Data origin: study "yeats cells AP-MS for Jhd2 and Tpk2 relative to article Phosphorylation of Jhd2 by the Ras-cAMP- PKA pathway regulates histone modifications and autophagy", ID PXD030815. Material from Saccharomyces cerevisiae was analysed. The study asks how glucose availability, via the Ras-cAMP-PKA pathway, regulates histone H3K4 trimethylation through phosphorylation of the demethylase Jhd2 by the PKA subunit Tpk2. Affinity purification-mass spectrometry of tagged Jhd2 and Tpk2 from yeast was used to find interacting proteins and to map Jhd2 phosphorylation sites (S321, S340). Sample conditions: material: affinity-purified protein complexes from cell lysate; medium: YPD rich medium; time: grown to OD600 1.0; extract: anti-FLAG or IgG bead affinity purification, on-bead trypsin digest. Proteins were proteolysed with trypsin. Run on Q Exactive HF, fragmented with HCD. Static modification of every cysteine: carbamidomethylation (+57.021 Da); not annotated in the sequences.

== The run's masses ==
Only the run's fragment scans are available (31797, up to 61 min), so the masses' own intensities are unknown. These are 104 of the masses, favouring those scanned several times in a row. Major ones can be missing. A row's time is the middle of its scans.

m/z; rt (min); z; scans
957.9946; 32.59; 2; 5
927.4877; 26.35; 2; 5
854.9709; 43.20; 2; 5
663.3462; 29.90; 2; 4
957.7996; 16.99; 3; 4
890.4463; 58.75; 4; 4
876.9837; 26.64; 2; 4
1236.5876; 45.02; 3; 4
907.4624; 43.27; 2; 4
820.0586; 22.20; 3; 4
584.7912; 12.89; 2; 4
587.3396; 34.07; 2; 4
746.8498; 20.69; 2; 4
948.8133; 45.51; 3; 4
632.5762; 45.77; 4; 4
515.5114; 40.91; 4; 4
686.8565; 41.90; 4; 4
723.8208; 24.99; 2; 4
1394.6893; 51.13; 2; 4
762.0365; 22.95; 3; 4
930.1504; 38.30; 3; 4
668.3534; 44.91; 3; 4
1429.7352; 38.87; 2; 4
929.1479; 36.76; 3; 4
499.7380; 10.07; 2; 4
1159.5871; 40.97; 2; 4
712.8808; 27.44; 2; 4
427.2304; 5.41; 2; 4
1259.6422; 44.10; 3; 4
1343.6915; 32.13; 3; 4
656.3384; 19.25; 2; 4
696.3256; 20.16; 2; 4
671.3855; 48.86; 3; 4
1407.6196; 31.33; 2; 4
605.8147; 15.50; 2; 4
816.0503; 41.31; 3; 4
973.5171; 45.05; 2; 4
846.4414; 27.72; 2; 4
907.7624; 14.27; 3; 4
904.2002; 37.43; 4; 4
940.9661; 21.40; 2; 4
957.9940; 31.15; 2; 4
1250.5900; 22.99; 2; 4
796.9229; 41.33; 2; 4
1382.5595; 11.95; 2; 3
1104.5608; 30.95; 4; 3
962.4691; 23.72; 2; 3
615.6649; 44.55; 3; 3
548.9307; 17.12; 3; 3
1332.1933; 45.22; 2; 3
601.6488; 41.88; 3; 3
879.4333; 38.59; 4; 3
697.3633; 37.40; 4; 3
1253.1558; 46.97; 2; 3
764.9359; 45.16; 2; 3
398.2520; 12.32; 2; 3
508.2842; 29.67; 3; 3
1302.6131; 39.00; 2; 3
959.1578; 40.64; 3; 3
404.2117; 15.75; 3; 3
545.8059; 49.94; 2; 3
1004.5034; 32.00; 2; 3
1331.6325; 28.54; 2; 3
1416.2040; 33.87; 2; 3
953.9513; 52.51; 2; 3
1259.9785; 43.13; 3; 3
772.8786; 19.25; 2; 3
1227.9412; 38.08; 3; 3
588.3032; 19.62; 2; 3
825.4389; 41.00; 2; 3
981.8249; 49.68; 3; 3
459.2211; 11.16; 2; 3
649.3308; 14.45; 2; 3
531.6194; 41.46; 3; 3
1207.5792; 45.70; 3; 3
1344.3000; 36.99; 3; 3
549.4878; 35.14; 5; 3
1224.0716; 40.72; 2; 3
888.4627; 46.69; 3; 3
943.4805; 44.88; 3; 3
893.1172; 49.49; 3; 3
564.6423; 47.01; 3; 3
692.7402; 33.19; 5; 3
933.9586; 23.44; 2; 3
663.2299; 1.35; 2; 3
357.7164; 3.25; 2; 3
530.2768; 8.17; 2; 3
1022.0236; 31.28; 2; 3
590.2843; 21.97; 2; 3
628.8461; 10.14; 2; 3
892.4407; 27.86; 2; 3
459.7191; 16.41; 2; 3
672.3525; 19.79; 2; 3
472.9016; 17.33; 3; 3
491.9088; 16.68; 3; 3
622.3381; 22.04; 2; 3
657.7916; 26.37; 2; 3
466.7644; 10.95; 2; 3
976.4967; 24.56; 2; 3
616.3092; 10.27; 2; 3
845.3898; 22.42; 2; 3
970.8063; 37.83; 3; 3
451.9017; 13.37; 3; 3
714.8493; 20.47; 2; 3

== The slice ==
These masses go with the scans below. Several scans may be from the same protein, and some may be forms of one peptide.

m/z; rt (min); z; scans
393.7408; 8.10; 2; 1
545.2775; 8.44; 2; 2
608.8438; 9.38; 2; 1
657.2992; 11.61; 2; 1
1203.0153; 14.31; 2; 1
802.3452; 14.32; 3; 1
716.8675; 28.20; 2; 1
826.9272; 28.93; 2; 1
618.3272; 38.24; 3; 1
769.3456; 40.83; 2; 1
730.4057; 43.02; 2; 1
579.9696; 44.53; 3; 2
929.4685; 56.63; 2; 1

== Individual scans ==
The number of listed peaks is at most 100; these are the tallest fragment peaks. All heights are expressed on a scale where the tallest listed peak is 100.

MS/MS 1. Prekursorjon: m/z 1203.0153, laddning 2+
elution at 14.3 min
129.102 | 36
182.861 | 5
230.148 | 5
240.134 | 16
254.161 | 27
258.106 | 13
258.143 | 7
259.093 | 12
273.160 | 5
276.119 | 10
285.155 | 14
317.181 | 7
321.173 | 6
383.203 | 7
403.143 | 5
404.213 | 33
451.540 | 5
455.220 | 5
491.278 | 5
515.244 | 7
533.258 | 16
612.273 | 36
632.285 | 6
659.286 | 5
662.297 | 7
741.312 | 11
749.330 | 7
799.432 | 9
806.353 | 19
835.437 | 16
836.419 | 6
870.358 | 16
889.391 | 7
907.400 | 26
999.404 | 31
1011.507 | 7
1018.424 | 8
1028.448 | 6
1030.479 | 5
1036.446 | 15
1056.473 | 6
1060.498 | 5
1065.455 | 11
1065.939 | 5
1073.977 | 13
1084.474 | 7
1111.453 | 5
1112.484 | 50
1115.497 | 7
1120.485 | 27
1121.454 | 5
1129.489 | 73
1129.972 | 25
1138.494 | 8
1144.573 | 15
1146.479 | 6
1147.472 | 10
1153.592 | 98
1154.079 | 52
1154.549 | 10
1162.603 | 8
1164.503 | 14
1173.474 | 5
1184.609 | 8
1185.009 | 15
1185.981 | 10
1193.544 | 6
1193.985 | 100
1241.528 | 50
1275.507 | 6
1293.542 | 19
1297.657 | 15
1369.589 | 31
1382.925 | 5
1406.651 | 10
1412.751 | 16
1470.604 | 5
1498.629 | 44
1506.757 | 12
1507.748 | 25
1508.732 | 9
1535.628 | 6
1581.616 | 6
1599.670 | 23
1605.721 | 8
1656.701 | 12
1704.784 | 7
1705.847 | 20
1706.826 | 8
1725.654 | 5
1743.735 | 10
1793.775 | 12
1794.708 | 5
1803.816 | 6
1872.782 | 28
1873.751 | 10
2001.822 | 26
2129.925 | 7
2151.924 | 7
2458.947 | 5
Matched peaks: 276.119: y2 +QE, 404.213: y3 +K, 533.258: y4 +E, 662.297: y5 +E, 749.330: y6 +S, 806.353: y7 +G, 907.400: y8 +T, 1036.446: y9 +E, 1164.503: y10 +Q, 1293.542: y11 +E, 1793.775: y15, 254.161: b2 +RP, 383.203: b3 +E, 612.273: b5 +ND, 741.312: b6 +E, 870.358: b7 +E, 999.404: b8 +E, 1112.484: b9 +I, 1241.528: b10 +E, 1369.589: b11 +Q, 1498.629: b12 +E, 1599.670: b13 +T, 1656.701: b14 +G, 1743.735: b15 +S, 1872.782: b16 +E, 2001.822: b17 +E, 2129.925: b18 +K, 1065.455: b18^2, 1129.489: b19^2 +Q, 258.106: y2-18, 259.093: y2-17, 515.244: y4-18, 889.391: y8-18, 1018.424: y9-18, 1146.479: y10-18, 1147.472: y10-17, 1120.485: b19-18^2, 230.148: int. EK-28, 240.134: int. EK-18, 258.143: int. EK, 403.143: int. GSEE
Proposed peptide: RPENDEEEIEQETGSEEKQE
Est. probability: 99%

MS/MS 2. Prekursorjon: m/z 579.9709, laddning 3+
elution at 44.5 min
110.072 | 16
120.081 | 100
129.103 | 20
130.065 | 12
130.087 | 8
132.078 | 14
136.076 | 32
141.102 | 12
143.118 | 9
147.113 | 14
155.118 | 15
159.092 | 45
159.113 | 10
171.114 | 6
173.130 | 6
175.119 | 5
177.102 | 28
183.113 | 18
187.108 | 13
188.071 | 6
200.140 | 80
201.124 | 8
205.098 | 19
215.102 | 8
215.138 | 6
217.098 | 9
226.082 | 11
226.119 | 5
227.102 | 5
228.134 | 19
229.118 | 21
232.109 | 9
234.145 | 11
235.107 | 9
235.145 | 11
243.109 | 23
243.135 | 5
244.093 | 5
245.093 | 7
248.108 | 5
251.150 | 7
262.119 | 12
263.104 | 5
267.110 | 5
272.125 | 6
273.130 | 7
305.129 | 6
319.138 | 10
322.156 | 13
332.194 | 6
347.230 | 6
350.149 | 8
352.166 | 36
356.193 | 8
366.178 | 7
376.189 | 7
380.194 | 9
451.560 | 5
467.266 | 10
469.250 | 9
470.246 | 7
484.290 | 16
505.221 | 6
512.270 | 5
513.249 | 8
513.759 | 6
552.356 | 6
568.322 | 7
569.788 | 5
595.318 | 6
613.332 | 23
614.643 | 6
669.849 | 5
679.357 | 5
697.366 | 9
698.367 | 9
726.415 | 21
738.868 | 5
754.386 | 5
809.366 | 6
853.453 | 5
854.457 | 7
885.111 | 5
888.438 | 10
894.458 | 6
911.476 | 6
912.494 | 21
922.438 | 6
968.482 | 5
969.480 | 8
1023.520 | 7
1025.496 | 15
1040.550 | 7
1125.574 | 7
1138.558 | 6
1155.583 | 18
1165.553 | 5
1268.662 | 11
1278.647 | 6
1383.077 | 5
Matched peaks: 147.113: y1 +K, 234.145: y2 +S, 347.230: y3 +L, 484.290: y4 +H, 613.332: y5 +E, 726.415: y6 +I, 912.494: y7 +W, 1040.550: y8 +Q, 1155.583: y9 +D, 1268.662: y10 +L, 228.134: b2 +NI, 1125.574: b9, 129.103: y1-18, 130.087: y1-17, 467.266: y4-17, 595.318: y5-18, 1023.520: y8-17, 512.270: y8-17^2, 1138.558: y9-17, 569.788: y9-17^2, 200.140: a2, 356.193: int. INQ, 380.194: int. IEH, 110.072: imm(H), 159.092: imm(W)
Proposed peptide: NINQLDQWIEHLSK
Est. probability: 99%

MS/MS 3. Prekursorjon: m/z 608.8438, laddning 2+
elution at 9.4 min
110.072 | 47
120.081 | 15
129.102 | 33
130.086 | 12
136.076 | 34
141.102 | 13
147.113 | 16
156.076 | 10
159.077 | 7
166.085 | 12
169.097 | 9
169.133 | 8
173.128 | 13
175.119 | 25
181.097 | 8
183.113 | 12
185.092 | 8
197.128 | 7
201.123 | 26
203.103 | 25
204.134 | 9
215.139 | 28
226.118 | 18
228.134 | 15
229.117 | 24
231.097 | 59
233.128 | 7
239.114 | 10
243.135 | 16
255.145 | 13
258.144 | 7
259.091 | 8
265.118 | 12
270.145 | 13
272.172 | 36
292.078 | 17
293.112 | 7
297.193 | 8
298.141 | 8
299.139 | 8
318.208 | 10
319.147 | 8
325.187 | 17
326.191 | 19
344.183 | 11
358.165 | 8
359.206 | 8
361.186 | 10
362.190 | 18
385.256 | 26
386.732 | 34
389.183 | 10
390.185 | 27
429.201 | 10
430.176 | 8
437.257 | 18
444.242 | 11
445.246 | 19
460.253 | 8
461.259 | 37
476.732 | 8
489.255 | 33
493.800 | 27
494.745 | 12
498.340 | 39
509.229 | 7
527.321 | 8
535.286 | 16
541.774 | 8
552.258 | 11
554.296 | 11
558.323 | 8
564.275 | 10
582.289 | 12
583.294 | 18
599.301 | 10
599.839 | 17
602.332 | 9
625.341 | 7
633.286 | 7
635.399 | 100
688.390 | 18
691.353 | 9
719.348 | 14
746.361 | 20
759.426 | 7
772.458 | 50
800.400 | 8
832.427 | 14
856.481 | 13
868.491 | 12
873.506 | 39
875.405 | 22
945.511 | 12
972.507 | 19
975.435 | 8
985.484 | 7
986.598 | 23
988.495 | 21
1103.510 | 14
Matched peaks: 175.119: y1 +R, 272.172: y2 +P, 385.256: y3 +L, 498.340: y4 +L, 635.399: y5 +H, 318.208: y5^2, 772.458: y6 +H, 386.732: y6^2, 873.506: y7 +T, 437.257: y7^2, 986.598: y8 +L, 493.800: y8^2, 558.323: y9^2 +E, 231.097: b2 +TE, 344.183: b3 +L, 582.289: b5 +TH, 719.348: b6 +H, 832.427: b7 +L, 945.511: b8 +L, 255.145: y2-17, 856.481: y7-17, 564.275: b5-18, 203.103: a2, 554.296: a5, 691.353: a6, 599.839: prec-18^2, 197.128: int. LT-18, 215.139: int. LT, 239.114: int. TH, 243.135: int. EL, 489.255: int. LTHH, 110.072: imm(H)
Proposed peptide: TELTHHLLPR
Est. probability: 99%

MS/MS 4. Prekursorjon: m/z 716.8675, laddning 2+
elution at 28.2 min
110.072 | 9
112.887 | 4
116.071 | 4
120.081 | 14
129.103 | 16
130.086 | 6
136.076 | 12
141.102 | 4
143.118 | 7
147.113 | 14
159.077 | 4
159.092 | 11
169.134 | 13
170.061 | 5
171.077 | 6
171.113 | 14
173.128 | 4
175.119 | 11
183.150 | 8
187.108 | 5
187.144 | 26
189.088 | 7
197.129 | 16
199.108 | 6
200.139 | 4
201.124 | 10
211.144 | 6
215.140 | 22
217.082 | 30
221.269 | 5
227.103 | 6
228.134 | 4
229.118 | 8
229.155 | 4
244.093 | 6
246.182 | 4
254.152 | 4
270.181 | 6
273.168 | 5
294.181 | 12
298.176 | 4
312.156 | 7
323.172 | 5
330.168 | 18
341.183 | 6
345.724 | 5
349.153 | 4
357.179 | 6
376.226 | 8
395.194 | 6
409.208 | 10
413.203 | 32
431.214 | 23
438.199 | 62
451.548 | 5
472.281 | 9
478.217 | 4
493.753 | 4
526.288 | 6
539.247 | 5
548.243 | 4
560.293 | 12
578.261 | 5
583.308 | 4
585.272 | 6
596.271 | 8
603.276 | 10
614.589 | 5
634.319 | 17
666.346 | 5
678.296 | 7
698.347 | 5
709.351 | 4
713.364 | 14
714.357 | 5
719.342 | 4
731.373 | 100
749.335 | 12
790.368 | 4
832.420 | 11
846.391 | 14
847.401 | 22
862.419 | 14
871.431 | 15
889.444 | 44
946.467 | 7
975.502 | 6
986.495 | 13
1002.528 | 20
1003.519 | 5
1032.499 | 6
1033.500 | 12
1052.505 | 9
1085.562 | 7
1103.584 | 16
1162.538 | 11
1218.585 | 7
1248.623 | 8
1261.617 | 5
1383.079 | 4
Matched peaks: 147.113: y1 +K, 478.217: y4 +DTD, 678.296: y6 +AE, 749.335: y7 +A, 862.419: y8 +L, 975.502: y9 +L, 1218.585: y11 +NE, 666.346: y12^2 +L, 215.140: b2 +TL, 129.103: y1-18, 130.086: y1-17, 197.129: b2-18, 312.156: b3-17, 187.144: a2
Proposed peptide: TLNELLAAEDTDK
Est. probability: 90%

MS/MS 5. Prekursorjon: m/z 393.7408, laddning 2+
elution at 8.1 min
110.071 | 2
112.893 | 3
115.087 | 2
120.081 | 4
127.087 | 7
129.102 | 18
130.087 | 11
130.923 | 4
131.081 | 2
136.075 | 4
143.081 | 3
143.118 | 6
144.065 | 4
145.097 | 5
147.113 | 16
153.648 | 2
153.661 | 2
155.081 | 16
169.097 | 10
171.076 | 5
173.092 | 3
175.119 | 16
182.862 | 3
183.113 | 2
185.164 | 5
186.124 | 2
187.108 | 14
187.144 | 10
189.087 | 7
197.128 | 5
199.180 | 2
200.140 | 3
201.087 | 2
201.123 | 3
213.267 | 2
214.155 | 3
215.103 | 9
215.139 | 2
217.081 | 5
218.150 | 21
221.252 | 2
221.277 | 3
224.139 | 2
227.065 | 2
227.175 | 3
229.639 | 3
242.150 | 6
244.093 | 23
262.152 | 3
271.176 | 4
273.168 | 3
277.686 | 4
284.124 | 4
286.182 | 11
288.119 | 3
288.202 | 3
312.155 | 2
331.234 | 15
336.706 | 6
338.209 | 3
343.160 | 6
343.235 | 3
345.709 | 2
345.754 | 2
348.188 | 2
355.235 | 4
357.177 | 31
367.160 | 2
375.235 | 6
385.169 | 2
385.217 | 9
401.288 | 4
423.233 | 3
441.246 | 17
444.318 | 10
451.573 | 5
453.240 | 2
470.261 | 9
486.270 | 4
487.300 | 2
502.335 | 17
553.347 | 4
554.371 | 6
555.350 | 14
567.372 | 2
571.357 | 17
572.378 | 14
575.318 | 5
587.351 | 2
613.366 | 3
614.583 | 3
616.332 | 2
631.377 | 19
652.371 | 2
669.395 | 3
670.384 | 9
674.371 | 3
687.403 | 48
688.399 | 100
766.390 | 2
Matched peaks: 147.113: y1 +K, 218.150: y2 +A, 331.234: y3 +I, 444.318: y4 +L, 572.378: y5 +Q, 687.403: y6 +D, 215.103: b2 +VD, 343.160: b3 +Q, 129.102: y1-18, 130.087: y1-17, 200.140: y2-18, 201.123: y2-17, 555.350: y5-17, 669.395: y6-18, 187.108: a2, 355.235: int. QLI, 357.177: int. DQL, 470.261: int. DQLI
Proposed peptide: VDQLIAK
Est. probability: 99%

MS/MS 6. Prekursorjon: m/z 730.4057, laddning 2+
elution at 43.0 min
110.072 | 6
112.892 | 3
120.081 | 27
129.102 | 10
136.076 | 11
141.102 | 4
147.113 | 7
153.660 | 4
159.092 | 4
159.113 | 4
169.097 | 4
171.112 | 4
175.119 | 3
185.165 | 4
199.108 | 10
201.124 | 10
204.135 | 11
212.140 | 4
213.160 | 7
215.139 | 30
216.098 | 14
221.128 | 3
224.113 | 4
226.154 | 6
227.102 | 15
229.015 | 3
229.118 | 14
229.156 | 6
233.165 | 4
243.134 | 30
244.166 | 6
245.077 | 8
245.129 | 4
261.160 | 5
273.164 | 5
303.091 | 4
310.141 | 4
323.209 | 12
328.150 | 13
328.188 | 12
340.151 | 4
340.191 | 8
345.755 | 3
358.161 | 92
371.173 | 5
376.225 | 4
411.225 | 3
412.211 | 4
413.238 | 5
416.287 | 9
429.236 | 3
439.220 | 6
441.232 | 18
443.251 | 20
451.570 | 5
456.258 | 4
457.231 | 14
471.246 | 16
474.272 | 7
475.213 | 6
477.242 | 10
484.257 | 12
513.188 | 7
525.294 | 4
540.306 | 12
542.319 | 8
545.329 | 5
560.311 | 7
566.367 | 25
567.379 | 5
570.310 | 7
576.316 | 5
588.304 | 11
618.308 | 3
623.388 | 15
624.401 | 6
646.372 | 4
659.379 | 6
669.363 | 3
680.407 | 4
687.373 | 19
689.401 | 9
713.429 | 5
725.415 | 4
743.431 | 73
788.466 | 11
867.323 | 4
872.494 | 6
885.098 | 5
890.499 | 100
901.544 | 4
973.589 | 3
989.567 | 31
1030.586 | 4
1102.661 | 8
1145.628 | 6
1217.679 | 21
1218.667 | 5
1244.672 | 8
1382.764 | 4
Matched peaks: 147.113: y1 +K, 204.135: y2 +G, 416.287: y4 +IV, 545.329: y5 +E, 646.372: y6 +T, 743.431: y7 +P, 890.499: y8 +F, 989.567: y9 +V, 1102.661: y10 +L, 1217.679: y11 +D, 243.134: b2 +LE, 358.161: b3 +D, 471.246: b4 +L, 570.310: b5 +V, 129.102: y1-18, 725.415: y7-18, 872.494: y8-18, 340.151: b3-18, 215.139: a2, 443.251: a4, 542.319: a5, 171.112: int. PT-28, 185.165: int. LV-28, 199.108: int. PT, 201.124: int. DL-28, 213.160: int. LV, 229.118: int. DL, 245.077: int. ED, 245.129: int. FP, 310.141: int. PTE-18, 328.150: int. PTE, 328.188: int. DLV, 441.232: int. PTEI, 457.231: int. EDLV, 540.306: int. PTEIV, 120.081: imm(F)
Proposed peptide: LEDLVFPTEIVGK
Est. probability: 99%

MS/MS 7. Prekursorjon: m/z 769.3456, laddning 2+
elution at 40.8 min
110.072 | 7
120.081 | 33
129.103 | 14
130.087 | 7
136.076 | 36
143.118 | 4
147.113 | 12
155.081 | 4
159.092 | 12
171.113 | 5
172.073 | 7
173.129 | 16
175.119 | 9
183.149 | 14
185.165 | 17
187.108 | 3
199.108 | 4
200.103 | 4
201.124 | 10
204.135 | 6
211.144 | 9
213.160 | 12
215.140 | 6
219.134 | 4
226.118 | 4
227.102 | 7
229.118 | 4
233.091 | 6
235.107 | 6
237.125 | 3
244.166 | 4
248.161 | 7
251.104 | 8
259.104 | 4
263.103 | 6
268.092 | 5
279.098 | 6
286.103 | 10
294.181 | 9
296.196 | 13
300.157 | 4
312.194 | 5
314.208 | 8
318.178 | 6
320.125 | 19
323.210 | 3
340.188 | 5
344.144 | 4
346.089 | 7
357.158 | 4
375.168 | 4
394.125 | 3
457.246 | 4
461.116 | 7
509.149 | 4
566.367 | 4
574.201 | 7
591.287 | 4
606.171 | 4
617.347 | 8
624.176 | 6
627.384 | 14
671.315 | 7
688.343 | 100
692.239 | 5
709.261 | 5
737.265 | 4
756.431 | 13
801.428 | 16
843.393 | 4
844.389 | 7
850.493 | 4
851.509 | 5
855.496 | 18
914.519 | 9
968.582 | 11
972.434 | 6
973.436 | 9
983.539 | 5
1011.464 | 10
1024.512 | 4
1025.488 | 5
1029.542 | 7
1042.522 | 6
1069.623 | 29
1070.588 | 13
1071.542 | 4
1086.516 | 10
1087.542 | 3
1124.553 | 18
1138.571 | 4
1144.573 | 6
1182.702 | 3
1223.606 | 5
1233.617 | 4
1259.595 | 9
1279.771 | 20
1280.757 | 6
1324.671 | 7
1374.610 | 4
Matched peaks: 175.119: y1 +R, 591.287: y4 +WTE, 688.343: y5 +P, 801.428: y6 +I, 914.519: y7 +L, 1029.542: y8 +D, 1144.573: y9 +D, 1259.595: y10 +D, 1374.610: y11 +D, 279.098: b2 +YD, 394.125: b3 +D, 509.149: b4 +D, 624.176: b5 +D, 737.265: b6 +L, 671.315: y5-17, 606.171: b5-18, 251.104: a2, 344.144: int. DDL, 346.089: int. DDD, 461.116: int. DDDD, 136.076: imm(Y), 159.092: imm(W)
Proposed peptide: YDDDDLIPWTER
Est. probability: 99%

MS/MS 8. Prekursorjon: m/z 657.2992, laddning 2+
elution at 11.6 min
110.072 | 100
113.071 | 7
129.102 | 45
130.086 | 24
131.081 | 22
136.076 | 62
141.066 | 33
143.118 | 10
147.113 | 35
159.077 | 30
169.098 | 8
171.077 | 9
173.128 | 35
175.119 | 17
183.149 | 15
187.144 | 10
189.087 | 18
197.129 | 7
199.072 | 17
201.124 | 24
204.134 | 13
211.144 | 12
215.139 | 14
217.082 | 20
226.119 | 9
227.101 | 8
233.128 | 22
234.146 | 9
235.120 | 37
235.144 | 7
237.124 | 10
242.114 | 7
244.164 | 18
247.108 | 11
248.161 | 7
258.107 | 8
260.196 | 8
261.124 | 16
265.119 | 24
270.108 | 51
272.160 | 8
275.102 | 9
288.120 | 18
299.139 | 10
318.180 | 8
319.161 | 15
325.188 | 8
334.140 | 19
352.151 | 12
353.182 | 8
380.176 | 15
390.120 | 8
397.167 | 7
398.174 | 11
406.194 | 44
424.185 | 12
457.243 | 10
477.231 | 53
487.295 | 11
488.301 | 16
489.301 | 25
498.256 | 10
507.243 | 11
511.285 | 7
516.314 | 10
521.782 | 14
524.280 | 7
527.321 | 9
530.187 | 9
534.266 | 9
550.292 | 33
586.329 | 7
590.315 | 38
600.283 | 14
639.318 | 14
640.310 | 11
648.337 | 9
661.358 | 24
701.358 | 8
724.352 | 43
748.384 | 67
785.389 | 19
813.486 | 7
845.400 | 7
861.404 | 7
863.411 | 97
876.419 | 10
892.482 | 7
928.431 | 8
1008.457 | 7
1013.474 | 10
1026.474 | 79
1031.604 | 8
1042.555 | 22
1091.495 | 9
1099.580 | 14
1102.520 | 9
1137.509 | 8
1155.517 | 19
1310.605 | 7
Matched peaks: 147.113: y1 +K, 319.161: y3 +GD, 406.194: y4 +S, 477.231: y5 +A, 590.315: y6 +L, 661.358: y7 +A, 748.384: y8 +S, 863.411: y9 +D, 1026.474: y10 +Y, 1155.517: y11 +E, 159.077: b2 +AS, 288.120: b3 +E, 129.102: y1-18, 130.086: y1-17, 845.400: y9-18, 1008.457: y10-18, 1137.509: y11-18, 141.066: b2-18, 270.108: b3-18, 131.081: a2, 272.160: int. SAL, 136.076: imm(Y)
Proposed peptide: ASEYDSALASGDK
Est. probability: 99%

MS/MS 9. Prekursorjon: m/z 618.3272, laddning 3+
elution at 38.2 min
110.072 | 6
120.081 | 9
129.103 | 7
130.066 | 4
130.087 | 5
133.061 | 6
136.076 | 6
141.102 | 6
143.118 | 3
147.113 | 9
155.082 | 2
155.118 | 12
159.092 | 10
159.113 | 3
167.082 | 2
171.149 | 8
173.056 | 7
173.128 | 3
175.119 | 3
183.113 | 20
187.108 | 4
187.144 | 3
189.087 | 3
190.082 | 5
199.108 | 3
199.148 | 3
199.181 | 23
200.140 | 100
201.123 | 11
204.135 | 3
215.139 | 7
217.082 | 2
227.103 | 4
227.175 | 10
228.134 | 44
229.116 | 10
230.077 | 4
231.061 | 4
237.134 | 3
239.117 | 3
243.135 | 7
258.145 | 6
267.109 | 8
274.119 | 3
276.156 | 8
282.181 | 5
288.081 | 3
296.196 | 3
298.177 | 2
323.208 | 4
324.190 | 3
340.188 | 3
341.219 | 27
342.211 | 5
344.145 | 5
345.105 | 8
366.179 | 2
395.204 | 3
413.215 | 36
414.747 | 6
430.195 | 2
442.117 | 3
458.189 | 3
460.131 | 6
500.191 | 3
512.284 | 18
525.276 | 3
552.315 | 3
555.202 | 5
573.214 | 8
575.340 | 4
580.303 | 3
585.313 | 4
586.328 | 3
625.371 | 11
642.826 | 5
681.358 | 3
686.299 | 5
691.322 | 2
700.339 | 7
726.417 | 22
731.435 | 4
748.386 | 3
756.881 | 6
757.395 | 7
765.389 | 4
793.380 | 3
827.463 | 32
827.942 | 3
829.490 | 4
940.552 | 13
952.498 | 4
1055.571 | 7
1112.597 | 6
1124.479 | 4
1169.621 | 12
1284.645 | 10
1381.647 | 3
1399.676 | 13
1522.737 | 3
Matched peaks: 147.113: y1 +K, 276.156: y2 +E, 413.215: y3 +H, 512.284: y4 +V, 625.371: y5 +L, 726.417: y6 +T, 827.463: y7 +T, 940.552: y8 +L, 1055.571: y9 +D, 1112.597: y10 +G, 1169.621: y11 +G, 585.313: y11^2, 1284.645: y12 +D, 642.826: y12^2, 1399.676: y13 +D, 700.339: y13^2, 756.881: y14^2 +L, 228.134: b2 +NL, 341.219: b3 +I, 129.103: y1-18, 130.087: y1-17, 258.145: y2-18, 130.066: y2-17^2, 395.204: y3-18, 323.208: b3-18, 324.190: b3-17, 200.140: a2, 173.056: int. DG, 187.144: int. LT-28, 199.181: int. LI-28, 201.123: int. LD-28, 215.139: int. LT, 227.175: int. LI, 229.116: int. LD, 230.077: int. DGG, 231.061: int. DD, 237.134: int. VH, 267.109: int. HE, 288.081: int. DDG, 344.145: int. LDD, 345.105: int. DDGG, 366.179: int. VHE, 110.072: imm(H)
Proposed peptide: NLILDDGGDLTTLVHEK
Est. probability: 99%

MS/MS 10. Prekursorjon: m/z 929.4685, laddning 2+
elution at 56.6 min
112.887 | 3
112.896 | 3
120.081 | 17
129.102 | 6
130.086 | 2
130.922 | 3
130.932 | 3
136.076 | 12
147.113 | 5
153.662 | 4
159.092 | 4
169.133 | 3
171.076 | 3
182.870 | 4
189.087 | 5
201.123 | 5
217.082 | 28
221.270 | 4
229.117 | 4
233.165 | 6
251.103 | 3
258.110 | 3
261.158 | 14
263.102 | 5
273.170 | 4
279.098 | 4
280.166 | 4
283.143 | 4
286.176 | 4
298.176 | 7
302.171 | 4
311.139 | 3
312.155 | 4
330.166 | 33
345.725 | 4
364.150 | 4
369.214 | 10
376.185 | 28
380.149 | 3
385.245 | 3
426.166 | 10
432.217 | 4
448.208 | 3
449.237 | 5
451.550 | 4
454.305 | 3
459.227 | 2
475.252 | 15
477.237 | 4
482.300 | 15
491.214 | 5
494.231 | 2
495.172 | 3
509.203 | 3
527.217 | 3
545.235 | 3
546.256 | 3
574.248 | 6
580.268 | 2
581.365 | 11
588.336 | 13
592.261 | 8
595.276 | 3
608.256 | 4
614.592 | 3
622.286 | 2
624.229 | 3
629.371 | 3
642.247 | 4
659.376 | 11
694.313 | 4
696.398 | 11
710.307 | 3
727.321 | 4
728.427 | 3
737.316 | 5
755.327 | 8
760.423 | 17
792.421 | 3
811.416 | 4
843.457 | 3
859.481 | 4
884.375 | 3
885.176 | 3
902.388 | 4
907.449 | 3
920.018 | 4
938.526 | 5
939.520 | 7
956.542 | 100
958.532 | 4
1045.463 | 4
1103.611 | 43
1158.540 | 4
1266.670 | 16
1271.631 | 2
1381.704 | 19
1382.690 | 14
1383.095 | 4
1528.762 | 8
Matched peaks: 147.113: y1 +K, 261.158: y2 +N, 376.185: y3 +D, 475.252: y4 +V, 588.336: y5 +L, 659.376: y6 +A, 760.423: y7 +T, 859.481: y8 +V, 956.542: y9 +P, 1103.611: y10 +F, 1266.670: y11 +Y, 1381.704: y12 +D, 1528.762: y13 +F, 217.082: b2 +TD, 330.166: b3 +L, 477.237: b4 +F, 592.261: b5 +D, 755.327: b6 +Y, 902.388: b7 +F, 129.102: y1-18, 130.086: y1-17, 938.526: y9-18, 939.520: y9-17, 312.155: b3-18, 459.227: b4-18, 574.248: b5-18, 737.316: b6-18, 884.375: b7-18, 189.087: a2, 302.171: a3, 449.237: a4, 201.123: int. VT, 229.117: int. DL, 251.103: int. DY-28, 263.102: int. FD, 279.098: int. DY, 280.166: int. PVT-18, 283.143: int. YF-28, 286.176: int. TAL, 298.176: int. PVT, 311.139: int. YF, 369.214: int. PVTA, 385.245: int. VTAL, 426.166: int. FDY, 482.300: int. PVTAL, 491.214: int. DLFD, 581.365: int. PVTALV, 120.081: imm(F), 136.076: imm(Y)
Proposed peptide: TDLFDYFPVTALVDNK
Est. probability: 99%

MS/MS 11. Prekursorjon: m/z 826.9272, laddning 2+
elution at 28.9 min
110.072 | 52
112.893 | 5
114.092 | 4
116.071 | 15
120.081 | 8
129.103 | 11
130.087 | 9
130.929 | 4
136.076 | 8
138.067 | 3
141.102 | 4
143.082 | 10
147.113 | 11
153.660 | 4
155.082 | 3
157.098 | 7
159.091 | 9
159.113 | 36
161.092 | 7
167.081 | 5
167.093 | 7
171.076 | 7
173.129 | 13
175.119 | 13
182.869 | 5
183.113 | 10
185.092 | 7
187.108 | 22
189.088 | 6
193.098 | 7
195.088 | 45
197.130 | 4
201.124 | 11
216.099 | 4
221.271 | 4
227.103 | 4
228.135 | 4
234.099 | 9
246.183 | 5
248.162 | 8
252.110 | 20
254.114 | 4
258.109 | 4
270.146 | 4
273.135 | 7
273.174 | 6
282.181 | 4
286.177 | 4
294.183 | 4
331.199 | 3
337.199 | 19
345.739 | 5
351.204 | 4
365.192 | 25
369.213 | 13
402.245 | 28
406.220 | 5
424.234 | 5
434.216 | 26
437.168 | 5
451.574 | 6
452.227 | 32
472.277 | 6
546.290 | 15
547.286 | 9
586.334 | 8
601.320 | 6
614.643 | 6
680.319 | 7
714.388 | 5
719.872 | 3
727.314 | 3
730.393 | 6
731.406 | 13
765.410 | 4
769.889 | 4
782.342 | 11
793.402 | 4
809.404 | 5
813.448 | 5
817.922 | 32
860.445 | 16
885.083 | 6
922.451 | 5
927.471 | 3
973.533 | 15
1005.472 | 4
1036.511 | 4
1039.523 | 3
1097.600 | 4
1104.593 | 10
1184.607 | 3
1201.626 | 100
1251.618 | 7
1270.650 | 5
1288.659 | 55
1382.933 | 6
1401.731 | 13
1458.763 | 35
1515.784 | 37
Matched peaks: 175.119: y1 +R, 402.245: y3 +QV, 731.406: y6 +TID, 860.445: y7 +E, 973.533: y8 +I, 1201.626: y10 +PM, 601.320: y10^2, 1288.659: y11 +S, 1401.731: y12 +L, 1458.763: y13 +G, 1515.784: y14 +G, 195.088: b2 +HG, 252.110: b3 +G, 365.192: b4 +L, 452.227: b5 +S, 680.319: b7 +PM, 793.402: b8 +I, 922.451: b9 +E, 1251.618: b12 +TID, 1184.607: y10-17, 1270.650: y11-18, 234.099: b3-18, 434.216: b5-18, 167.093: a2, 337.199: a4, 424.234: a5, 765.410: a8, 817.922: prec-18^2, 157.098: int. SP-28, 167.081: int. SP-18, 173.129: int. LS-28, 183.113: int. LS-18, 185.092: int. SP, 201.124: int. LS, 228.135: int. QV, 110.072: imm(H)
Proposed peptide: HGGLSPMIETIDQVR
Est. probability: 99%

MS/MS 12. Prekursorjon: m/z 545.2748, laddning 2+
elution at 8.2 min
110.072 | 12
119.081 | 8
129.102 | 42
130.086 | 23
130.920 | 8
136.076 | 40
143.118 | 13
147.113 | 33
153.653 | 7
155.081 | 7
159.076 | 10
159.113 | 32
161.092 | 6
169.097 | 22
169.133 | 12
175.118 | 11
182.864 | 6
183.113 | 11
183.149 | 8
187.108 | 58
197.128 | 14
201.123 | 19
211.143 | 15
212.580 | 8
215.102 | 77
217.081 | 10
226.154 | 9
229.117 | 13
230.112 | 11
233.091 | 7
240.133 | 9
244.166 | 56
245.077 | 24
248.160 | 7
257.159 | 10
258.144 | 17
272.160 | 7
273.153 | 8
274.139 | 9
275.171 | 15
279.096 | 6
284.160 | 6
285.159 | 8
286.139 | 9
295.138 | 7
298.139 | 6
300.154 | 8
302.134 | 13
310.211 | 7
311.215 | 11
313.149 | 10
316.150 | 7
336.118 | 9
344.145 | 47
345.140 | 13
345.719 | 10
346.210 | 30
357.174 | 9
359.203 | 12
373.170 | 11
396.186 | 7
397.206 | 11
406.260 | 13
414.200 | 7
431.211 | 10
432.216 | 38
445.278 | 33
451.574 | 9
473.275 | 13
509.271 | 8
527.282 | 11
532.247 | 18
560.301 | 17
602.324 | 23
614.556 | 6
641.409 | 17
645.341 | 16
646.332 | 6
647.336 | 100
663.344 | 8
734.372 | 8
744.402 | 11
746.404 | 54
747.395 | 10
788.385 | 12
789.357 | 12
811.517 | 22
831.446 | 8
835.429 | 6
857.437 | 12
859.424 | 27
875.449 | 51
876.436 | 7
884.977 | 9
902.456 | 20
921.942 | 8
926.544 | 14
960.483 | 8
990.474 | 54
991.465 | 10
Matched peaks: 147.113: y1 +K, 275.171: y2 +Q, 346.210: y3 +A, 445.278: y4 +V, 560.301: y5 +D, 647.336: y6 +S, 746.404: y7 +V, 875.449: y8 +E, 990.474: y9 +D, 215.102: b2 +VD, 344.145: b3 +E, 129.102: y1-18, 130.086: y1-17, 257.159: y2-18, 258.144: y2-17, 857.437: y8-18, 187.108: a2, 316.150: a3, 286.139: int. DVA, 302.134: int. VSD, 373.170: int. SDVA, 414.200: int. DVAQ
Proposed peptide: VDEVSDVAQK
Est. probability: 99%

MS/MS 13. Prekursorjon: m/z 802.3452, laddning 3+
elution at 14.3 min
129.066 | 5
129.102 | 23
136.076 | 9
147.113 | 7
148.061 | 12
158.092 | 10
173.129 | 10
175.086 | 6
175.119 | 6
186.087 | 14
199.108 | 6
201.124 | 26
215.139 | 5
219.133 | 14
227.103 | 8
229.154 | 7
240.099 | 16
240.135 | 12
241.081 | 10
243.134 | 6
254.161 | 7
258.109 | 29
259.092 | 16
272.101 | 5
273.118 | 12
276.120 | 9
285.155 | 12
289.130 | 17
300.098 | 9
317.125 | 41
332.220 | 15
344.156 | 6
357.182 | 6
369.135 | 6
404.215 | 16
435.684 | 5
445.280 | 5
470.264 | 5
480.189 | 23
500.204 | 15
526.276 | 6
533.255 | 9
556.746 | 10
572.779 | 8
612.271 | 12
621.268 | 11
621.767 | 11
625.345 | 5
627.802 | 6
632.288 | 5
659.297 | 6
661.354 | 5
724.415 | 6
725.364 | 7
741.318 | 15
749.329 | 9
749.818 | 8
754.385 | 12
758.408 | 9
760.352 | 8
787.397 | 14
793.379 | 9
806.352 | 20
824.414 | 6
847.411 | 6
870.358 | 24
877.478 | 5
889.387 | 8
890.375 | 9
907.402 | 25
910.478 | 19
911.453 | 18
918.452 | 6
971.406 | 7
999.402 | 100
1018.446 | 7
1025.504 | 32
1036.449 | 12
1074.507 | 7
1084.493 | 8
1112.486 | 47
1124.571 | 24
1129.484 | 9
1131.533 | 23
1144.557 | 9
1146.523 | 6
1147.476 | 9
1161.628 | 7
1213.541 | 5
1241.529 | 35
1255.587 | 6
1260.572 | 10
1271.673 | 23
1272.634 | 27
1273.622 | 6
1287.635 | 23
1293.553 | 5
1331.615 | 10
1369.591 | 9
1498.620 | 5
The same neutral mass as scan 1, at another charge and at about the same time. Recurring here: scan 1's y2, y3, y4, y6, y7, y8, y9 and y11.
Matched peaks: 148.061: y1 +E, 276.120: y2 +Q, 404.215: y3 +K, 533.255: y4 +E, 749.329: y6 +SE, 806.352: y7 +G, 907.402: y8 +T, 1036.449: y9 +E, 1293.553: y11 +EQ, 254.161: b2 +RP, 612.271: b5 +END, 741.318: b6 +E, 870.358: b7 +E, 435.684: b7^2, 999.402: b8 +E, 500.204: b8^2, 1112.486: b9 +I, 556.746: b9^2, 1241.529: b10 +E, 621.268: b10^2, 1369.591: b11 +Q, 1498.620: b12 +E, 749.818: b12^2, 1129.484: b19^2, 258.109: y2-18, 259.092: y2-17, 889.387: y8-18, 890.375: y8-17, 1147.476: y10-17, 971.406: a8, 1084.493: a9, 1213.541: a10, 621.767: b10^2 13C
Proposed peptide: RPENDEEEIEQETGSEEKQE
Est. probability: 99%

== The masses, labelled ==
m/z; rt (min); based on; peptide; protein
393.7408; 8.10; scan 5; VDQLIAK; ACB1
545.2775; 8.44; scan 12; VDEVSDVAQK; TRX2
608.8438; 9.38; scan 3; TELTHHLLPR; QCR7
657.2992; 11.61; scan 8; ASEYDSALASGDK; TRX2
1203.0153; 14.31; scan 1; RPENDEEEIEQETGSEEKQE; SBP1
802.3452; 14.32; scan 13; RPENDEEEIEQETGSEEKQE; SBP1
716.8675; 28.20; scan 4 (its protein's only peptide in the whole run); TLNELLAAEDTDK; NTH1 (rests on one peptide)
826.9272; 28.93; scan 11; HGGLSPMIETIDQVR; PPH22 (or a close relative)
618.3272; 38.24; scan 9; NLILDDGGDLTTLVHEK; SAH1
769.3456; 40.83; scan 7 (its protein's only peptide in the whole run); YDDDDLIPWTER; YHR112C (rests on one peptide)
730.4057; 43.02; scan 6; LEDLVFPTEIVGK; RPS7A
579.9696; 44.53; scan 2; NINQLDQWIEHLSK; PPH22 (or a close relative)
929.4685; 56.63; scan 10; TDLFDYFPVTALVDNK; PPH22

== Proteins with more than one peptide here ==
- Scans 2, 10 and 11: 3 peptides of Serine/threonine-protein phosphatase PP2A-2 catalytic subunit (PPH22, P23595). These scans cover residues 74-87, 215-230 and 235-249 of its 377 residues. 2 of the peptides could also come from a close relative.
- Scans 8 and 12: 2 peptides of Thioredoxin-2 (TRX2, P22803). These scans cover residues 8-20 and 58-67 of its 104 residues.